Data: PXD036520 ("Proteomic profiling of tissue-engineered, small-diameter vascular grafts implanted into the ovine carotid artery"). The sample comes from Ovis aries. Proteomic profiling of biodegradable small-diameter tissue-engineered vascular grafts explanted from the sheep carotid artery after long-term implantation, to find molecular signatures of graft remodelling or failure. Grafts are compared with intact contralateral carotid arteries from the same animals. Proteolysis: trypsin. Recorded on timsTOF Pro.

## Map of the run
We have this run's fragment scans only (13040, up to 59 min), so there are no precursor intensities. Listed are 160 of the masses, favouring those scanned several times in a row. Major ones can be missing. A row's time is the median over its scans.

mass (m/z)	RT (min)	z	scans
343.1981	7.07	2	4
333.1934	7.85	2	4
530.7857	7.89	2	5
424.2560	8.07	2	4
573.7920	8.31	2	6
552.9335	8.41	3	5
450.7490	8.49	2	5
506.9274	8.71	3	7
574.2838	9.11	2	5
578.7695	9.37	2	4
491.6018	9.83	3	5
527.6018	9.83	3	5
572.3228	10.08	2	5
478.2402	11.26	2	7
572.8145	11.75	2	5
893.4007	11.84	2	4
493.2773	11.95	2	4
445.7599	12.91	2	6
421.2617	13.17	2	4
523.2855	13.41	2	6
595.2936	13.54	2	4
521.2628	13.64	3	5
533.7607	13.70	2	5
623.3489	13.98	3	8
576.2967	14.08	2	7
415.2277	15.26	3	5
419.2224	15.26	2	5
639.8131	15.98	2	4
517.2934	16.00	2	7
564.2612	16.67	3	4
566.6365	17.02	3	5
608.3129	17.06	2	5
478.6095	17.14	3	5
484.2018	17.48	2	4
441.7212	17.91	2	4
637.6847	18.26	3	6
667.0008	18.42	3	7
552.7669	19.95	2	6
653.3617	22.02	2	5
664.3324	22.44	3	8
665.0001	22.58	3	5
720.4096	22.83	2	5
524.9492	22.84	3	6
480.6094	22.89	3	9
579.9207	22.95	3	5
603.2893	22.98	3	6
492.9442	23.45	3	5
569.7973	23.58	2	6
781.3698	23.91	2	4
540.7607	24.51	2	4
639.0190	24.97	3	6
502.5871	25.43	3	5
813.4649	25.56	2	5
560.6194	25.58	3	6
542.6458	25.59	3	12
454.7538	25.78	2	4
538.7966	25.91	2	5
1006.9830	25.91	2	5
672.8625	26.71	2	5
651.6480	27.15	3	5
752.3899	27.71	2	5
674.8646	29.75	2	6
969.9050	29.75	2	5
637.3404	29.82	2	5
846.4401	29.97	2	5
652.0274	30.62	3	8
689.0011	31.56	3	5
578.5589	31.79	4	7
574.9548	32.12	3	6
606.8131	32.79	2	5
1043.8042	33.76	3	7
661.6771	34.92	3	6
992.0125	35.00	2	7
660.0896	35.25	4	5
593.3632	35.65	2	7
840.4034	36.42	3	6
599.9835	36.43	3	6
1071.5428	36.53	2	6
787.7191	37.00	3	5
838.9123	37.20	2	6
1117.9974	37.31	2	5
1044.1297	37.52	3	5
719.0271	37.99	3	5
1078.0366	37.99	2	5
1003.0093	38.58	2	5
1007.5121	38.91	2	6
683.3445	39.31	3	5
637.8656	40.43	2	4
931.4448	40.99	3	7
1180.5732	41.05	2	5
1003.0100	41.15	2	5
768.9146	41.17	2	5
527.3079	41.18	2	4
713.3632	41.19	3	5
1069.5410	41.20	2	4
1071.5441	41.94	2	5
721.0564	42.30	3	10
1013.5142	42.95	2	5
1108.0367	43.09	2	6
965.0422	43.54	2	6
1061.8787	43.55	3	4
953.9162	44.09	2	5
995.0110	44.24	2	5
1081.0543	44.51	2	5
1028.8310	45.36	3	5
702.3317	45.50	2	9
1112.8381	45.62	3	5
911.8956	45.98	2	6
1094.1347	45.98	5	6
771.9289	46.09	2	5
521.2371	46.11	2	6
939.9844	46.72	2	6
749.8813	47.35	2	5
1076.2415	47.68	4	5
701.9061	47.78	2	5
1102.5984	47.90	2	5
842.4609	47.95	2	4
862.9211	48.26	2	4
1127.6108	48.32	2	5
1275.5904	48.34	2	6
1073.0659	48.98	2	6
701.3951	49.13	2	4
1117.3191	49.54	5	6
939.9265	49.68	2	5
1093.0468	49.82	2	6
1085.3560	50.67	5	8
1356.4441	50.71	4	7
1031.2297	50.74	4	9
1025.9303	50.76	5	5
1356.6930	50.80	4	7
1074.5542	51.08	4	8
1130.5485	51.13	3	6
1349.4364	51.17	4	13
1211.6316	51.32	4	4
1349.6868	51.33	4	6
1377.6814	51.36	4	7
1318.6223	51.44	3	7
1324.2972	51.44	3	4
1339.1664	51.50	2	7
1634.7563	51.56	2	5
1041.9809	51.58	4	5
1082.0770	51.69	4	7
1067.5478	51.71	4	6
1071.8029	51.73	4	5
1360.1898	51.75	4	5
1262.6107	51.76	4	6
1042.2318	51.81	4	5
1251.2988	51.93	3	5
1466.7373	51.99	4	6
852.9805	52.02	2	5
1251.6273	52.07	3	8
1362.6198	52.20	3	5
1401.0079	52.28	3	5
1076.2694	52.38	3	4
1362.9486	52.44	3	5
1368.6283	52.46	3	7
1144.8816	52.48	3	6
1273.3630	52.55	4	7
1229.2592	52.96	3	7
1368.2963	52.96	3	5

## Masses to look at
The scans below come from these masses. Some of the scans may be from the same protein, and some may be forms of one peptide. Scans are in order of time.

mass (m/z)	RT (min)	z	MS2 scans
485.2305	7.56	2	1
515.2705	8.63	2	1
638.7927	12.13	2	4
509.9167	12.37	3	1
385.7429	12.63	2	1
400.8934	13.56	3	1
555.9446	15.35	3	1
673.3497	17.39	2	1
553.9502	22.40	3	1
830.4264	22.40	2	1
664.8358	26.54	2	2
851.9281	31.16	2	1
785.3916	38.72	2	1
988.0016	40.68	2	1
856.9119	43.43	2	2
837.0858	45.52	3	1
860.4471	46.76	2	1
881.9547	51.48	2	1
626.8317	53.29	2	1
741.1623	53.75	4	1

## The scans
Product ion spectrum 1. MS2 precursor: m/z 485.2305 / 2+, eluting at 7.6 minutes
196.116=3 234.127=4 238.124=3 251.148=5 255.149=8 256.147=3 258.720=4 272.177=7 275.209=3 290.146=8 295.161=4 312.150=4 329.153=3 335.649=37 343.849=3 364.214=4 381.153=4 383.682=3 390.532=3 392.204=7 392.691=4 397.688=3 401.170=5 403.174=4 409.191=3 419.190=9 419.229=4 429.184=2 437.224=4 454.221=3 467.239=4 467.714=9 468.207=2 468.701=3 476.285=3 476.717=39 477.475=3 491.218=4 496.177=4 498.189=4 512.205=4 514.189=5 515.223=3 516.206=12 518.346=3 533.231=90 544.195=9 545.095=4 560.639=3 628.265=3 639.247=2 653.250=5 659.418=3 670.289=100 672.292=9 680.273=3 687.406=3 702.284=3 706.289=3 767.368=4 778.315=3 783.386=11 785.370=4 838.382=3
What each peak is: 290.15: y2; 419.19: y3; 533.23: y4; 670.29: y5; 335.65: y5²⁺; 437.22: b3; 515.22: y4-H2O; 516.21: y4-NH3; 383.68: y6-NH3²⁺; 778.32: b6-NH3; 272.18: a2; 476.72: precursor-NH3²⁺; 251.15: internal-LH; 381.15: internal-HNE; 496.18: internal-HNED
Assignment: WLHNEDR 99%
Source protein: Transaldolase (JEQ12_011412, A0A6P7DAS7)

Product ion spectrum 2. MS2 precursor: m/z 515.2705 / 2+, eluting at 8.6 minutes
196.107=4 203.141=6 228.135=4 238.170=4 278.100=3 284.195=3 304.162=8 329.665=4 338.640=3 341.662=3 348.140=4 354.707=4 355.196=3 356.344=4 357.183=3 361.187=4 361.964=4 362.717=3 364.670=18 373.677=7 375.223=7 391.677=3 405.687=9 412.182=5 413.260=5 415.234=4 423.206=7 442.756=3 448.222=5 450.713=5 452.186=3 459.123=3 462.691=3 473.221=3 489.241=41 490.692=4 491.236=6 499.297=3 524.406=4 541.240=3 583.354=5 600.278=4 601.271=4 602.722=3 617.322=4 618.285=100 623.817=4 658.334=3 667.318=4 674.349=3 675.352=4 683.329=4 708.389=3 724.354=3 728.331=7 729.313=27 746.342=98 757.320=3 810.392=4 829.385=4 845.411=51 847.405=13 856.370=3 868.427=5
What each peak is: 304.16: y2; 361.19: y3; 489.24: y4; 618.29: y5; 746.34: y6; 373.68: y6²⁺; 845.41: y7; 423.21: y7²⁺; 284.20: b3; 600.28: y5-H2O; 728.33: y6-H2O; 729.31: y6-NH3; 364.67: y6-H2O²⁺; 228.14: internal-VQ
Assignment: ALVQEQGER 99%
Source protein: Coronin 1B (CORO1B, A0AC11BIX2)

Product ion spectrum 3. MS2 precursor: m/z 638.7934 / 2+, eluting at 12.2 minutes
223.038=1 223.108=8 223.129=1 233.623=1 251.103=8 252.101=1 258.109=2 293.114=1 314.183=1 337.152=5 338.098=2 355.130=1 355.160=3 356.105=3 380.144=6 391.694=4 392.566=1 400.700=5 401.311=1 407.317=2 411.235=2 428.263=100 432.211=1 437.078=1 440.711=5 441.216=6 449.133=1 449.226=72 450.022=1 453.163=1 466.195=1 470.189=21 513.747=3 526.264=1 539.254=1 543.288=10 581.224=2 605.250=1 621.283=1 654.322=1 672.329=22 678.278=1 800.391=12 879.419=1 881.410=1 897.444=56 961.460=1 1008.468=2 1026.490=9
What each peak is: 428.26: y4; 543.29: y5; 672.33: y6; 800.39: y7; 400.70: y7²⁺; 897.44: y8; 449.23: y8²⁺; 1026.49: y9; 513.75: y9²⁺; 251.10: b2; 380.14: b3; 605.25: b5; 314.18: y3-NH3; 411.24: y4-NH3; 526.26: y5-NH3; 654.32: y6-H2O; 391.69: y7-H2O²⁺; 440.71: y8-NH3²⁺; 1008.47: y9-H2O; 223.11: a2; 258.11: internal-QE; 293.11: internal-YE; 337.15: internal-EPQ-H2O; 355.16: internal-EPQ; 470.19: internal-PQED; 441.22: y8-NH3²⁺ M+1
Assignment: SYEPQEDPGVR 99%
Source protein: Transaldolase (JEQ12_011412, A0A6P7DAS7)

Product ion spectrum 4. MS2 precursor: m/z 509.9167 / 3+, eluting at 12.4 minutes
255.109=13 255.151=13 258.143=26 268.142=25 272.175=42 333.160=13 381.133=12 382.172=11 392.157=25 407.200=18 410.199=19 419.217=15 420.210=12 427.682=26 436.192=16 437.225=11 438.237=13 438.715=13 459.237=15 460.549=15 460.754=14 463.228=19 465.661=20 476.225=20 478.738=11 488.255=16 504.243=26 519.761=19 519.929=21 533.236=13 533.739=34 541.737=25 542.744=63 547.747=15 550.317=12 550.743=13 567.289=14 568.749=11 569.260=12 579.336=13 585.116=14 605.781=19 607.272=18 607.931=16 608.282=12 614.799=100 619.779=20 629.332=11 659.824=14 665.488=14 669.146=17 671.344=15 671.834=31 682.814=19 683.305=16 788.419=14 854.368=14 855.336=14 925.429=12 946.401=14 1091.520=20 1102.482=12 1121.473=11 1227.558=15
Compared with scan 1, this peptide measures about 558.28 Da heavier. The peaks in common include that scan's b3. Shifted by that mass, divided by the ion's charge: that scan's y4 to 1091.52 (y9 here), y5²⁺ to 614.80 (y10²⁺ here).
What each peak is: 1091.52: y9; 614.80: y10²⁺; 410.20: y10³⁺; 671.34: y11²⁺; 437.23: b3; 476.23: b7²⁺; 541.74: b8²⁺; 258.14: y2-H2O; 605.78: y10-H2O²⁺; 419.22: b3-H2O; 533.24: b8-NH3²⁺; 568.75: b9-NH3²⁺; 682.81: b11-NH3²⁺; 272.18: a2; 504.24: precursor-NH3³⁺
Assignment: WLHNEDRMAVEK 90%
Source protein: Transaldolase (JEQ12_011412, A0A6P7DAS7)

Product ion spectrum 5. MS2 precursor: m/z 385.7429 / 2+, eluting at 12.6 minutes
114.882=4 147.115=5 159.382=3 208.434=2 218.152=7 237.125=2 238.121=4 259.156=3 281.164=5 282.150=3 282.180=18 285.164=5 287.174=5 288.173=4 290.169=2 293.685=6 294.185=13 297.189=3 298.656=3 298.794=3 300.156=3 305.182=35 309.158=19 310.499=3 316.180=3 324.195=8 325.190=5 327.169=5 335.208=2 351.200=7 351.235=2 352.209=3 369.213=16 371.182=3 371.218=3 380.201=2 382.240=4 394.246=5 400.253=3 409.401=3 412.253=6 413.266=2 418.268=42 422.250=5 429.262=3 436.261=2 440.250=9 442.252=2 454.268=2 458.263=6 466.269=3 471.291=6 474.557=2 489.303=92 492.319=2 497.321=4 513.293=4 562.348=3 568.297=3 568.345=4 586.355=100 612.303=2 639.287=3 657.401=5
What each peak is: 147.12: y1; 218.15: y2; 305.18: y3; 418.27: y4; 489.30: y5; 586.36: y6; 293.69: y6²⁺; 657.40: y7; 282.18: b3; 287.17: y3-H2O; 400.25: y4-H2O; 471.29: y5-H2O; 568.35: y6-H2O; 285.16: y6-NH3²⁺; 335.21: b4-H2O; 369.21: internal-PALS; 440.25: internal-PALSA
Assignment: LAPALSAK 99%
Source protein: Transaldolase (JEQ12_011412, A0A6P7DAS7)

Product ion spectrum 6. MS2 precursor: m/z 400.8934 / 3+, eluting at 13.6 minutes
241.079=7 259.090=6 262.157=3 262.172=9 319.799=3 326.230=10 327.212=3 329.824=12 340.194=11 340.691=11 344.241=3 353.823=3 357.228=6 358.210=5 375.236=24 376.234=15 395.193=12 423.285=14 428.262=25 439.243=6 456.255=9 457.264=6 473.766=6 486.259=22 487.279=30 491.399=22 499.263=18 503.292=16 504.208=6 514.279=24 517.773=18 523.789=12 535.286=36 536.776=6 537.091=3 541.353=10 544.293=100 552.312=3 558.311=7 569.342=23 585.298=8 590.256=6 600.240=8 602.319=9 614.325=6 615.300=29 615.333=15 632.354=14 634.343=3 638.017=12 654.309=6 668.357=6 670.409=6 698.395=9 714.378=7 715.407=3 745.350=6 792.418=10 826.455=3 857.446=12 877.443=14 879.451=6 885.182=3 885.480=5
What each peak is: 375.24: y3; 503.29: y4; 544.29: y9²⁺; 327.21: b3; 569.34: b5; 698.40: b6; 826.46: b7; 357.23: y3-H2O; 358.21: y3-NH3; 486.26: y4-NH3; 614.33: y5-H2O; 615.30: y5-NH3; 857.45: y7-NH3; 535.29: y9-H2O²⁺; 552.31: b5-NH3; 340.69: b6-H2O²⁺; 456.26: internal-GRLE
Assignment: IGRLEEQLSR 95%
Source protein: Coronin 1B (CORO1B, A0AC11BIX2)

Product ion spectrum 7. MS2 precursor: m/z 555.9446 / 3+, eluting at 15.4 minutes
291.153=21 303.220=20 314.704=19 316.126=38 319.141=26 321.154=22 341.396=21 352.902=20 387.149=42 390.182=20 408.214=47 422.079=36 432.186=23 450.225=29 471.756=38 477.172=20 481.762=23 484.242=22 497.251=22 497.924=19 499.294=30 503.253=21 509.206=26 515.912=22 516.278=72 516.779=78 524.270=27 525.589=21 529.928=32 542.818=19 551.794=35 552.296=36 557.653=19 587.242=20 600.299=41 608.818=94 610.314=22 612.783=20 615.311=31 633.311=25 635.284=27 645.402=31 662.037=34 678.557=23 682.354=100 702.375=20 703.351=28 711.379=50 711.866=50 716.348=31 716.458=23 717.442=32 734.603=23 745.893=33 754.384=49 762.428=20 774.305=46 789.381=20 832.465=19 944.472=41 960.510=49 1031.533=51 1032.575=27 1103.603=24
What each peak is: 645.40: y5; 960.51: y8; 1031.53: y9; 516.28: y9²⁺; 551.79: y10²⁺; 608.82: y11²⁺; 682.35: y12²⁺; 754.38: y14²⁺; 503.25: y14³⁺; 635.28: b7; 471.76: y8-H2O²⁺; 600.30: y11-NH3²⁺; 789.38: y15-NH3²⁺; 432.19: b5-H2O; 319.14: internal-GFN; 387.15: internal-AAED; 516.78: y9²⁺ M+1; 552.30: y10²⁺ M+1
Assignment: ASSGFNAAEDAQTLRK 90%
Source protein: Annexin A4 (ANXA4, A0AC11B1F6)

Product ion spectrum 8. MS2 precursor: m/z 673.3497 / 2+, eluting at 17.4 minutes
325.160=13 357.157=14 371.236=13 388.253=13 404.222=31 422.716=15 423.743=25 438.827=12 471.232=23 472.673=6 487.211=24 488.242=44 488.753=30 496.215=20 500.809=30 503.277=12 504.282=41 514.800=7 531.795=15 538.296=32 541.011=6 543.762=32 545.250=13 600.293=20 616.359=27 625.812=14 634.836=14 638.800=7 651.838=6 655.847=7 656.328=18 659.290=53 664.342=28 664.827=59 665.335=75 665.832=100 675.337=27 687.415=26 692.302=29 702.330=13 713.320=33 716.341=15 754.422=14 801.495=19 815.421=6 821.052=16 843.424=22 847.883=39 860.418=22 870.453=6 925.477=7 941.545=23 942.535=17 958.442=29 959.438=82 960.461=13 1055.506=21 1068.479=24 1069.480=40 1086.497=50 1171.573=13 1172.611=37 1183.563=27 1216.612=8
What each peak is: 388.25: y3; 503.28: y4; 616.36: y5; 687.42: y6; 545.25: b4; 659.29: b5; 843.42: b7; 958.44: b8; 1086.50: b9; 543.76: b9²⁺; 600.29: b10²⁺; 371.24: y3-NH3; 357.16: b6-NH3²⁺; 1068.48: b9-H2O; 1069.48: b9-NH3; 815.42: a7; 664.34: precursor-H2O²⁺; 664.83: precursor-NH3²⁺; 665.34: precursor-NH3²⁺ M+1; 665.83: precursor-NH3²⁺ M+2
Assignment: QRMENALDQLK 99%
Source protein: Transaldolase (JEQ12_011412, A0A6P7DAS7)

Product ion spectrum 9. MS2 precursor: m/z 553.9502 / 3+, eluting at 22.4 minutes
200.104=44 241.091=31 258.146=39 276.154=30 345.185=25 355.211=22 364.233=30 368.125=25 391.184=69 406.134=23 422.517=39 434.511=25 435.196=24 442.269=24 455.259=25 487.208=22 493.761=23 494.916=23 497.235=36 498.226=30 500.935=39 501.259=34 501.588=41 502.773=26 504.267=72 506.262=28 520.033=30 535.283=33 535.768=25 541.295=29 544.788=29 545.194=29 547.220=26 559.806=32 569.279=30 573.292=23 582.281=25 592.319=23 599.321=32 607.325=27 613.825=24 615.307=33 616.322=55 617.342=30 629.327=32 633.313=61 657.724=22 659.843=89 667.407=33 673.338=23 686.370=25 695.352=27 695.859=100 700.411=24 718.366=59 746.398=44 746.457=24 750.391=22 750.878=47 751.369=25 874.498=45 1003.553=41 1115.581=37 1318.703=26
What each peak is: 276.15: y2; 391.18: y3; 504.27: y4; 633.31: y5; 746.40: y6; 874.50: y7; 616.32: y10²⁺; 659.84: y11²⁺; 695.35: y12²⁺; 258.15: y2-H2O; 615.31: y5-H2O; 493.76: y8-NH3²⁺; 607.33: y10-H2O²⁺; 750.39: y13-H2O²⁺; 750.88: y13-NH3²⁺; 487.21: internal-ELDE
Assignment: AAQASDLEKIELDEK 99%
Source protein: Transaldolase (JEQ12_011412, A0A6P7DAS7)

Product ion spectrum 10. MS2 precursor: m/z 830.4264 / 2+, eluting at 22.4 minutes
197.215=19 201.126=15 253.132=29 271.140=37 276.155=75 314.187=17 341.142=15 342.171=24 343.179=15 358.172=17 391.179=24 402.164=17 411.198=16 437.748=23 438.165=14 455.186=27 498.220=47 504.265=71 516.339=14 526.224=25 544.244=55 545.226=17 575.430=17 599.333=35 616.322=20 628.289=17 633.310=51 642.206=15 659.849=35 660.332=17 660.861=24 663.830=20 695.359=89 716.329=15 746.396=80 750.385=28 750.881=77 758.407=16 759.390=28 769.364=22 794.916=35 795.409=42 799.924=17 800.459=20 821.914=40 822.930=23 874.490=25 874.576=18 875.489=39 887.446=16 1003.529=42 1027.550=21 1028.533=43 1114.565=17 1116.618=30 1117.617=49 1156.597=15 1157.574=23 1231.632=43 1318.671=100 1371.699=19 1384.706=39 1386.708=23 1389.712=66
Same neutral mass as scan 9, at another charge and at about the same time. The peaks in common include scan 9's y3, y4, y5, y6, y7, y10²⁺, y11²⁺ and y12²⁺.
What each peak is: 276.16: y2; 391.18: y3; 504.27: y4; 633.31: y5; 746.40: y6; 874.49: y7; 437.75: y7²⁺; 1003.53: y8; 1116.62: y9; 1231.63: y10; 616.32: y10²⁺; 1318.67: y11; 659.85: y11²⁺; 1389.71: y12; 695.36: y12²⁺; 759.39: y13²⁺; 794.92: y14²⁺; 271.14: b3; 342.17: b4; 544.24: b6; 1027.55: b10; 1156.60: b11; 1384.71: b13; 1371.70: y12-H2O; 750.39: y13-H2O²⁺; 750.88: y13-NH3²⁺; 253.13: b3-H2O; 411.20: b5-H2O; 526.22: b6-H2O; 821.91: precursor-NH3²⁺; 358.17: internal-AQAS; 402.16: internal-QASD
Assignment: AAQASDLEKIELDEK 99%
Source protein: Transaldolase (JEQ12_011412, A0A6P7DAS7)

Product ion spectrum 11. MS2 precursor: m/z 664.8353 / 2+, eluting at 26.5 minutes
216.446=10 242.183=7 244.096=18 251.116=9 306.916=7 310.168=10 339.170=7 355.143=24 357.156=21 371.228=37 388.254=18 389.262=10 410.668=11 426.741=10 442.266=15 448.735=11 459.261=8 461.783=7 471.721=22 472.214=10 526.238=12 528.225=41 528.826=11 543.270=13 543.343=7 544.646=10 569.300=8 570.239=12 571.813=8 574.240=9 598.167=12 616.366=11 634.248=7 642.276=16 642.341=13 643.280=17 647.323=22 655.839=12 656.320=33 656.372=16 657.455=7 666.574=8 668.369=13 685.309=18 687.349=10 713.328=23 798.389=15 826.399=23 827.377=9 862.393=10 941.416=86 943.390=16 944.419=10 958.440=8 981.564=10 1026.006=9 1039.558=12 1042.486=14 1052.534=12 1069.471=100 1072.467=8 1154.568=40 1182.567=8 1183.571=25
Relative to scan 8, this peptide measures about 17.03 Da lighter. Shared peaks include scan 8's y3 and y5. Moved by the same mass: scan 8's b4 to 528.23, b5 to 642.28, b7 to 826.40, b8 to 941.42, b9 to 1069.47.
What each peak is: 388.25: y3; 616.37: y5; 528.23: b4; 642.28: b5; 357.16: b6²⁺; 826.40: b7; 941.42: b8; 1069.47: b9; 1182.57: b10; 371.23: y3-NH3; 251.12: b2-NH3; 526.24: b9-H2O²⁺; 798.39: a7; 1154.57: a10; 655.84: precursor-H2O²⁺; 656.32: precursor-NH3²⁺
Assignment: (pyro)-QRMENALDQLK 99%
Source protein: Transaldolase (JEQ12_011412, A0A6P7DAS7)

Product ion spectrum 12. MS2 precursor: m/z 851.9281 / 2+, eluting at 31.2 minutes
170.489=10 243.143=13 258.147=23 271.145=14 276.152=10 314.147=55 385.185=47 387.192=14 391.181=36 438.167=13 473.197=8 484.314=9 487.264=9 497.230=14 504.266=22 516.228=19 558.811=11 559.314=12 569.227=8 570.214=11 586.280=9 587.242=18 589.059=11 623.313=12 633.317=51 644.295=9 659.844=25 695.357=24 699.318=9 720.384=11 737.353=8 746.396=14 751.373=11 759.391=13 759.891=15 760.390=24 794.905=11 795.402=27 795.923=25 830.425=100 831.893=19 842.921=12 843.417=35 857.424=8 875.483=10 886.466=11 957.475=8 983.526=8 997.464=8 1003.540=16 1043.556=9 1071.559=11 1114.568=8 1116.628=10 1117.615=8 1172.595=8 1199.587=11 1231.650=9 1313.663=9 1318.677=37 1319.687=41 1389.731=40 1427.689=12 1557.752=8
Against scan 10, the neutral mass is about 43.00 Da heavier. Shared peaks include that scan's y9, y10, y11, y11²⁺, y12, y12²⁺, y13²⁺ and y14²⁺. Moved by the same mass: that scan's b3 to 314.15, b4 to 385.19, b6 to 587.24, b11 to 1199.59, b13 to 1427.69.
What each peak is: 276.15: y2; 391.18: y3; 504.27: y4; 633.32: y5; 746.40: y6; 1003.54: y8; 1116.63: y9; 558.81: y9²⁺; 1231.65: y10; 1318.68: y11; 659.84: y11²⁺; 1389.73: y12; 695.36: y12²⁺; 759.39: y13²⁺; 794.91: y14²⁺; 314.15: b3; 385.19: b4; 587.24: b6; 957.48: b9; 1199.59: b11; 1427.69: b13; 258.15: y2-H2O; 569.23: b6-H2O; 570.21: b6-NH3; 842.92: precursor-H2O²⁺; 843.42: precursor-NH3²⁺; 484.31: internal-LEKI; 559.31: y9²⁺ M+1; 759.89: y13²⁺ M+1; 760.39: y13²⁺ M+2; 1319.69: y11 M+1
Assignment: (carb)-AAQASDLEKIELDEK 85%
Source protein: Transaldolase (JEQ12_011412, A0A6P7DAS7)

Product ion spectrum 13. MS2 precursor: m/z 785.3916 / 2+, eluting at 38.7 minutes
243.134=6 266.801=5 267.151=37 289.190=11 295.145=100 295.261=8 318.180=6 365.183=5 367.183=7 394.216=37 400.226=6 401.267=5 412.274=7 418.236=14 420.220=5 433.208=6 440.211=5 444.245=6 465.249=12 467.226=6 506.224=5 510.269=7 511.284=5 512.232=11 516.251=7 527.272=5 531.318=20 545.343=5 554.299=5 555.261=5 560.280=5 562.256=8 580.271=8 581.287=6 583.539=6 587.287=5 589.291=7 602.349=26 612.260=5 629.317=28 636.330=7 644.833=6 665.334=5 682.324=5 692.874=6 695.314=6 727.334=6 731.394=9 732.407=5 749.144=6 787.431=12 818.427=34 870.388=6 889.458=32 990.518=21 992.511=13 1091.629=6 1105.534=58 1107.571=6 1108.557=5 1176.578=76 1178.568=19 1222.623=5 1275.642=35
What each peak is: 289.19: y3; 418.24: y4; 531.32: y5; 602.35: y6; 731.39: y7; 818.43: y8; 889.46: y9; 990.52: y10; 1105.53: y11; 1176.58: y12; 1275.64: y13; 295.15: b2; 394.22: b3; 465.25: b4; 580.27: b5; 400.23: y4-H2O; 629.32: y13-H2O²⁺; 562.26: b5-H2O; 267.15: a2; 243.13: internal-LE; 318.18: internal-FVA; 433.21: internal-FVAD
Assignment: FFVADTASEALEAAK 99%
Source protein: Succinate-CoA ligase GDP-forming subunit beta (SUCLG2, A0AC11CEQ7)

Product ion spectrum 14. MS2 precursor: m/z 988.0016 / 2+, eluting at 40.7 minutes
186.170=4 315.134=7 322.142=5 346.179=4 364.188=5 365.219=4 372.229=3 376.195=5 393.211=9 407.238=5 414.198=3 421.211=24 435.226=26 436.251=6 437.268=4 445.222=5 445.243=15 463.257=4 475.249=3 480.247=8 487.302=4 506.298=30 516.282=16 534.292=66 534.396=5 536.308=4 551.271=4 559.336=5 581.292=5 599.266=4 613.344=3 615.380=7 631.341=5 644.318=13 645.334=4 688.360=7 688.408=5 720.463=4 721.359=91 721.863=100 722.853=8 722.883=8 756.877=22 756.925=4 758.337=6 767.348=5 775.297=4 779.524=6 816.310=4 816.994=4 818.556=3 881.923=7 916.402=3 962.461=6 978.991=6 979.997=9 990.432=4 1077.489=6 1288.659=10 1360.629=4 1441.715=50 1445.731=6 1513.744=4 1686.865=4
What each peak is: 487.30: y4; 962.46: y8; 1077.49: y9; 644.32: y11²⁺; 1441.72: y13; 721.36: y13²⁺; 756.88: y14²⁺; 881.92: y16²⁺; 463.26: b4; 534.29: b5; 631.34: b6; 688.36: b7; 1360.63: b13; 445.24: b4-H2O; 516.28: b5-H2O; 613.34: b6-H2O; 506.30: a5; 978.99: precursor-H2O²⁺; 322.14: internal-SYA; 364.19: internal-LSY; 365.22: internal-PGPL; 435.23: internal-LSYA; 480.25: internal-PGPLD; 581.29: internal-PGPLDT; 721.86: y13²⁺ M+1
Assignment: VLSYAPGPLDTDMQQLAR 99%
Source protein: Sepiapterin reductase (SPR, A0AC11B7K8)

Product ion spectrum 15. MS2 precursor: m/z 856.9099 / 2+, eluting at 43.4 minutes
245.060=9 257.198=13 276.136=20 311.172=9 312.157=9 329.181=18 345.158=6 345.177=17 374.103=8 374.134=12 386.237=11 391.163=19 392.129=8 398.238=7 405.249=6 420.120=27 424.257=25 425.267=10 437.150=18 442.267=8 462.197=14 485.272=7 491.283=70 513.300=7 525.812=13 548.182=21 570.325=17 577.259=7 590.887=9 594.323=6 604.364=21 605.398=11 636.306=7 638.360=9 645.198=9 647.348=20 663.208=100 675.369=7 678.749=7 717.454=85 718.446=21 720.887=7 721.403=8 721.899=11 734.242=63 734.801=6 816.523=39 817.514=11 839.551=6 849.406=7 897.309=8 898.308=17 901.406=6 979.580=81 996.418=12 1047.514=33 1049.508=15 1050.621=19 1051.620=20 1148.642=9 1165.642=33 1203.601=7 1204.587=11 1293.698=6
What each peak is: 491.28: y4; 604.36: y5; 717.45: y6; 816.52: y7; 979.58: y8; 1050.62: y9; 525.81: y9²⁺; 1165.64: y10; 1293.70: y11; 647.35: y11²⁺; 720.89: y12²⁺; 420.12: b3; 548.18: b4; 663.21: b5; 734.24: b6; 897.31: b7; 257.20: y2-H2O; 386.24: y3-H2O; 638.36: y11-H2O²⁺; 645.20: b5-H2O; 245.06: a2; 392.13: a3; 276.14: internal-FQ; 345.18: internal-SEK; 391.16: internal-FQD; 462.20: internal-FQDA; 1051.62: y9 M+1
Assignment: C(pyrocam)EFQDAYVLLSEKK 75%
Source protein: Uncharacterized protein (HSPD1, A0AC11EH15), if the peptide is right

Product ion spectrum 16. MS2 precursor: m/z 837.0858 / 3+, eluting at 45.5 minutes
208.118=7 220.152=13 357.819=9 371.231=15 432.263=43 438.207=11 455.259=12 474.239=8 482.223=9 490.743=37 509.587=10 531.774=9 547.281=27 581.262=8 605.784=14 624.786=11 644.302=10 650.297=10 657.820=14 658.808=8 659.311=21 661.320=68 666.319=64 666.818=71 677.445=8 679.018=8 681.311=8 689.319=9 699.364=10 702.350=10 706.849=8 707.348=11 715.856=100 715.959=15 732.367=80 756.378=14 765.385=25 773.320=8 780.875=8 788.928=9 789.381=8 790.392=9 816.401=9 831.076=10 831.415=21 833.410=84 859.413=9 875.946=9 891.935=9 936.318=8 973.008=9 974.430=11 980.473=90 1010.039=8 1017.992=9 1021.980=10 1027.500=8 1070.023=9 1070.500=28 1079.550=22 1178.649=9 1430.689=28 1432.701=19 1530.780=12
What each peak is: 432.26: y4; 547.28: y5; 661.32: y6; 732.37: y7; 833.41: y8; 980.47: y9; 490.74: y9²⁺; 1079.55: y10; 1070.02: y19²⁺; 371.23: b4; 666.32: b12²⁺; 1430.69: b13; 715.86: b13²⁺; 765.39: b14²⁺; 208.12: y4-NH3²⁺; 644.30: y6-NH3; 816.40: y8-NH3; 482.22: y9-NH3²⁺; 531.77: y10-NH3²⁺; 1017.99: y18-NH3²⁺; 706.85: b13-H2O²⁺; 756.38: b14-H2O²⁺; 831.08: precursor-H2O³⁺; 831.42: precursor-NH3³⁺; 666.82: b12²⁺ M+1; 707.35: b13-H2O²⁺ M+1
Assignment: SLGISPFHEYAEVVFTANDSGLR 90%
Source protein: Transthyretin (TTR, P12303)

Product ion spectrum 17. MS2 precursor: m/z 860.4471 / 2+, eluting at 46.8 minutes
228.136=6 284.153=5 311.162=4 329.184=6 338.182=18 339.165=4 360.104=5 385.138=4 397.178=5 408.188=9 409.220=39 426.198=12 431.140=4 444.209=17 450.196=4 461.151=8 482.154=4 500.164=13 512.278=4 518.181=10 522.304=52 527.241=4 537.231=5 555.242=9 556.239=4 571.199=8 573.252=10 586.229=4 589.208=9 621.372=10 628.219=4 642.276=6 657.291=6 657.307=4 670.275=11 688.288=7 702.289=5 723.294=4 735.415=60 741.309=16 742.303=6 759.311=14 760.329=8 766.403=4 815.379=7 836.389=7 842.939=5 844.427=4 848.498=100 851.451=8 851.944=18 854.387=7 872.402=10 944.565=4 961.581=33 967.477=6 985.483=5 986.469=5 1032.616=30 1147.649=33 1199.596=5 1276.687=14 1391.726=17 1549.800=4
What each peak is: 338.18: y2; 409.22: y3; 522.30: y4; 621.37: y5; 735.42: y6; 848.50: y7; 961.58: y8; 1032.62: y9; 1147.65: y10; 1276.69: y11; 1391.73: y12; 1549.80: y14; 228.14: b3; 329.18: b4; 444.21: b5; 573.25: b6; 688.29: b7; 759.31: b8; 872.40: b9; 985.48: b10; 944.57: y8-NH3; 426.20: b5-H2O; 555.24: b6-H2O; 670.28: b7-H2O; 741.31: b8-H2O; 854.39: b9-H2O; 967.48: b10-H2O; 851.45: precursor-H2O²⁺; 851.94: precursor-NH3²⁺; 360.10: internal-DED; 431.14: internal-DEDA; 461.15: internal-TDED
Assignment: GLGTDEDAIINVLAYR 99%
Source protein: Annexin A4 (ANXA4, A0AC11B1F6)

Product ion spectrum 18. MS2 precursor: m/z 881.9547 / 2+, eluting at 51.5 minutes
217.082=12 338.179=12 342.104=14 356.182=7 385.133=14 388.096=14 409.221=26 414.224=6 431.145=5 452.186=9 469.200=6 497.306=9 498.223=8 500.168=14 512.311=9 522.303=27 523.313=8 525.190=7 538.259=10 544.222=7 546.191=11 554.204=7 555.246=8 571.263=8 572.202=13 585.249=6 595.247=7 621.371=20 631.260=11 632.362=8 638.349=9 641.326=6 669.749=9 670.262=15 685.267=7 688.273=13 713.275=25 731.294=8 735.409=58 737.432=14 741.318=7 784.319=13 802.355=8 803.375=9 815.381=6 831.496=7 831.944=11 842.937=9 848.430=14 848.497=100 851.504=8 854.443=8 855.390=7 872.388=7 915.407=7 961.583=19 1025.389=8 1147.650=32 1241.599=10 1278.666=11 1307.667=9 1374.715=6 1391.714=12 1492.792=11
Compared with scan 17, this peptide measures about 43.02 Da heavier. The peaks in common include that scan's y3, y4, y5, y6, y7, y8, y10 and y12. Moved by the same mass: that scan's b7 to 731.29, b9 to 915.41.
What each peak is: 338.18: y2; 409.22: y3; 522.30: y4; 621.37: y5; 735.41: y6; 848.50: y7; 961.58: y8; 1147.65: y10; 1391.71: y12; 831.94: y15²⁺; 731.29: b7; 915.41: b9; 1241.60: b12; 469.20: b5-H2O; 713.28: b7-H2O; 784.32: b8-H2O; 217.08: internal-TD
Assignment: (carb)-GLGTDEDAIINVLAYR 80%
Source protein: Annexin A4 (ANXA4, A0AC11B1F6), if the peptide is right

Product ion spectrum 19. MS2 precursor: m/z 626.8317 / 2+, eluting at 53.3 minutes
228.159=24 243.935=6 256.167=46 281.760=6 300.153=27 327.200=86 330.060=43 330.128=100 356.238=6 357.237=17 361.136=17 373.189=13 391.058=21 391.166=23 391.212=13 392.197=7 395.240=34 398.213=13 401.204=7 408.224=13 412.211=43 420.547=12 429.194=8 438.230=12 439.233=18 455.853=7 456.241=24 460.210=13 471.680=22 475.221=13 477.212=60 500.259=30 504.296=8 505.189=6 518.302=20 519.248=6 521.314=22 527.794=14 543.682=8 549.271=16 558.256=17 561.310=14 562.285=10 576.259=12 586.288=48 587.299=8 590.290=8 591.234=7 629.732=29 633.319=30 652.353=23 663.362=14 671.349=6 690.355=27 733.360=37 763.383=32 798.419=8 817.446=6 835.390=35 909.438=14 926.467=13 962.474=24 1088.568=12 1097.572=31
What each peak is: 408.22: y3; 521.31: y4; 926.47: y7; 256.17: b2; 327.20: b3; 456.24: b4; 909.44: y7-NH3; 438.23: b4-H2O
Assignment: (carb)-IVAEEFLKNF 90%
Source protein: Actin related protein 2/3 complex subunit 4 (ARPC4, A0AC11CUL6)

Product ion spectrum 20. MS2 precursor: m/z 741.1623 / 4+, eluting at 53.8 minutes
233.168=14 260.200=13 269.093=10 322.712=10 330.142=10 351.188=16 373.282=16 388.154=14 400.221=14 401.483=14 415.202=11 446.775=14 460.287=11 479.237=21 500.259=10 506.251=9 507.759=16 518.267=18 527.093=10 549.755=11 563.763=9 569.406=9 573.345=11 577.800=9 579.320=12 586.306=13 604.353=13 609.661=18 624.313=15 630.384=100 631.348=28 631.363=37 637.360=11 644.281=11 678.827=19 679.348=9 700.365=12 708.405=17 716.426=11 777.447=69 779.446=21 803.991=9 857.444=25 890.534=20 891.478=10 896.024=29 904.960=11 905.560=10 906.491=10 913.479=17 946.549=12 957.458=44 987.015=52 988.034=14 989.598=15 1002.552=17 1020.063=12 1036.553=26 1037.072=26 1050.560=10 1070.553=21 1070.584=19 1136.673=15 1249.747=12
What each peak is: 260.20: y2; 373.28: y3; 630.38: y6; 777.45: y7; 890.53: y8; 989.60: y9; 1136.67: y10; 1249.75: y11; 896.02: y16²⁺; 946.55: y17²⁺; 631.36: y17³⁺; 700.37: b7; 415.20: b8²⁺; 957.46: b9; 479.24: b9²⁺; 1070.55: b10; 586.31: b11²⁺; 913.48: b17²⁺; 987.02: b18²⁺; 1036.55: b19²⁺; 904.96: b17-NH3²⁺; 330.14: internal-GGSQ; 400.22: internal-ITNA
Assignment: KLGGSQEEQITNAIDKLFVLFGAEILK 99%
Source protein: Transaldolase (JEQ12_011412, A0A6P7DAS7)

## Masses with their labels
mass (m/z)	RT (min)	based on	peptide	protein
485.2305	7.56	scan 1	WLHNEDR	Transaldolase (A0A6P7DAS7)
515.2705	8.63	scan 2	ALVQEQGER	CORO1B
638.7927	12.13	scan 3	SYEPQEDPGVR	Transaldolase (A0A6P7DAS7)
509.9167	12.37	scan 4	WLHNEDRMAVEK	Transaldolase (A0A6P7DAS7)
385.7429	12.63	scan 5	LAPALSAK	Transaldolase (A0A6P7DAS7)
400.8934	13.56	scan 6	IGRLEEQLSR	CORO1B
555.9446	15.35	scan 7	ASSGFNAAEDAQTLRK	ANXA4
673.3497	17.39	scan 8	QRMENALDQLK	Transaldolase (A0A6P7DAS7)
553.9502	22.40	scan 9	AAQASDLEKIELDEK	Transaldolase (A0A6P7DAS7)
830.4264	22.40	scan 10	AAQASDLEKIELDEK	Transaldolase (A0A6P7DAS7)
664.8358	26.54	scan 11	(pyro)-QRMENALDQLK	Transaldolase (A0A6P7DAS7)
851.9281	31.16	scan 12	(carb)-AAQASDLEKIELDEK	Transaldolase (A0A6P7DAS7)
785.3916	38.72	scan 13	FFVADTASEALEAAK	SUCLG2
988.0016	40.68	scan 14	VLSYAPGPLDTDMQQLAR	SPR
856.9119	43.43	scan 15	C(pyrocam)EFQDAYVLLSEKK (uncertain)	HSPD1, if the peptide is right
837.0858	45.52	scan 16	SLGISPFHEYAEVVFTANDSGLR	TTR
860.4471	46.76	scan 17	GLGTDEDAIINVLAYR	ANXA4
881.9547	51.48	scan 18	(carb)-GLGTDEDAIINVLAYR (uncertain)	ANXA4, if the peptide is right
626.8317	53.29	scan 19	(carb)-IVAEEFLKNF	ARPC4
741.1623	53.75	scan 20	KLGGSQEEQITNAIDKLFVLFGAEILK	Transaldolase (A0A6P7DAS7)

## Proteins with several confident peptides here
- Scans 1, 3, 4, 5, 8, 9, 10, 11, 12 and 20: 7 peptides of Transaldolase (JEQ12_011412, A0A6P7DAS7). These scans cover residues 9-19, 71-97, 205-215, 270-292 and 296-307 of its 337 residues.
- Scans 2 and 6: 2 peptides of Coronin 1B (CORO1B, A0AC11BIX2). These scans cover residues 504-522 of its 528 residues.
- Scans 7 and 17: 2 peptides of Annexin A4 (ANXA4, A0AC11B1F6). These scans cover residues 24-39 and 43-58 of its 333 residues. Scan 18 may belong here too.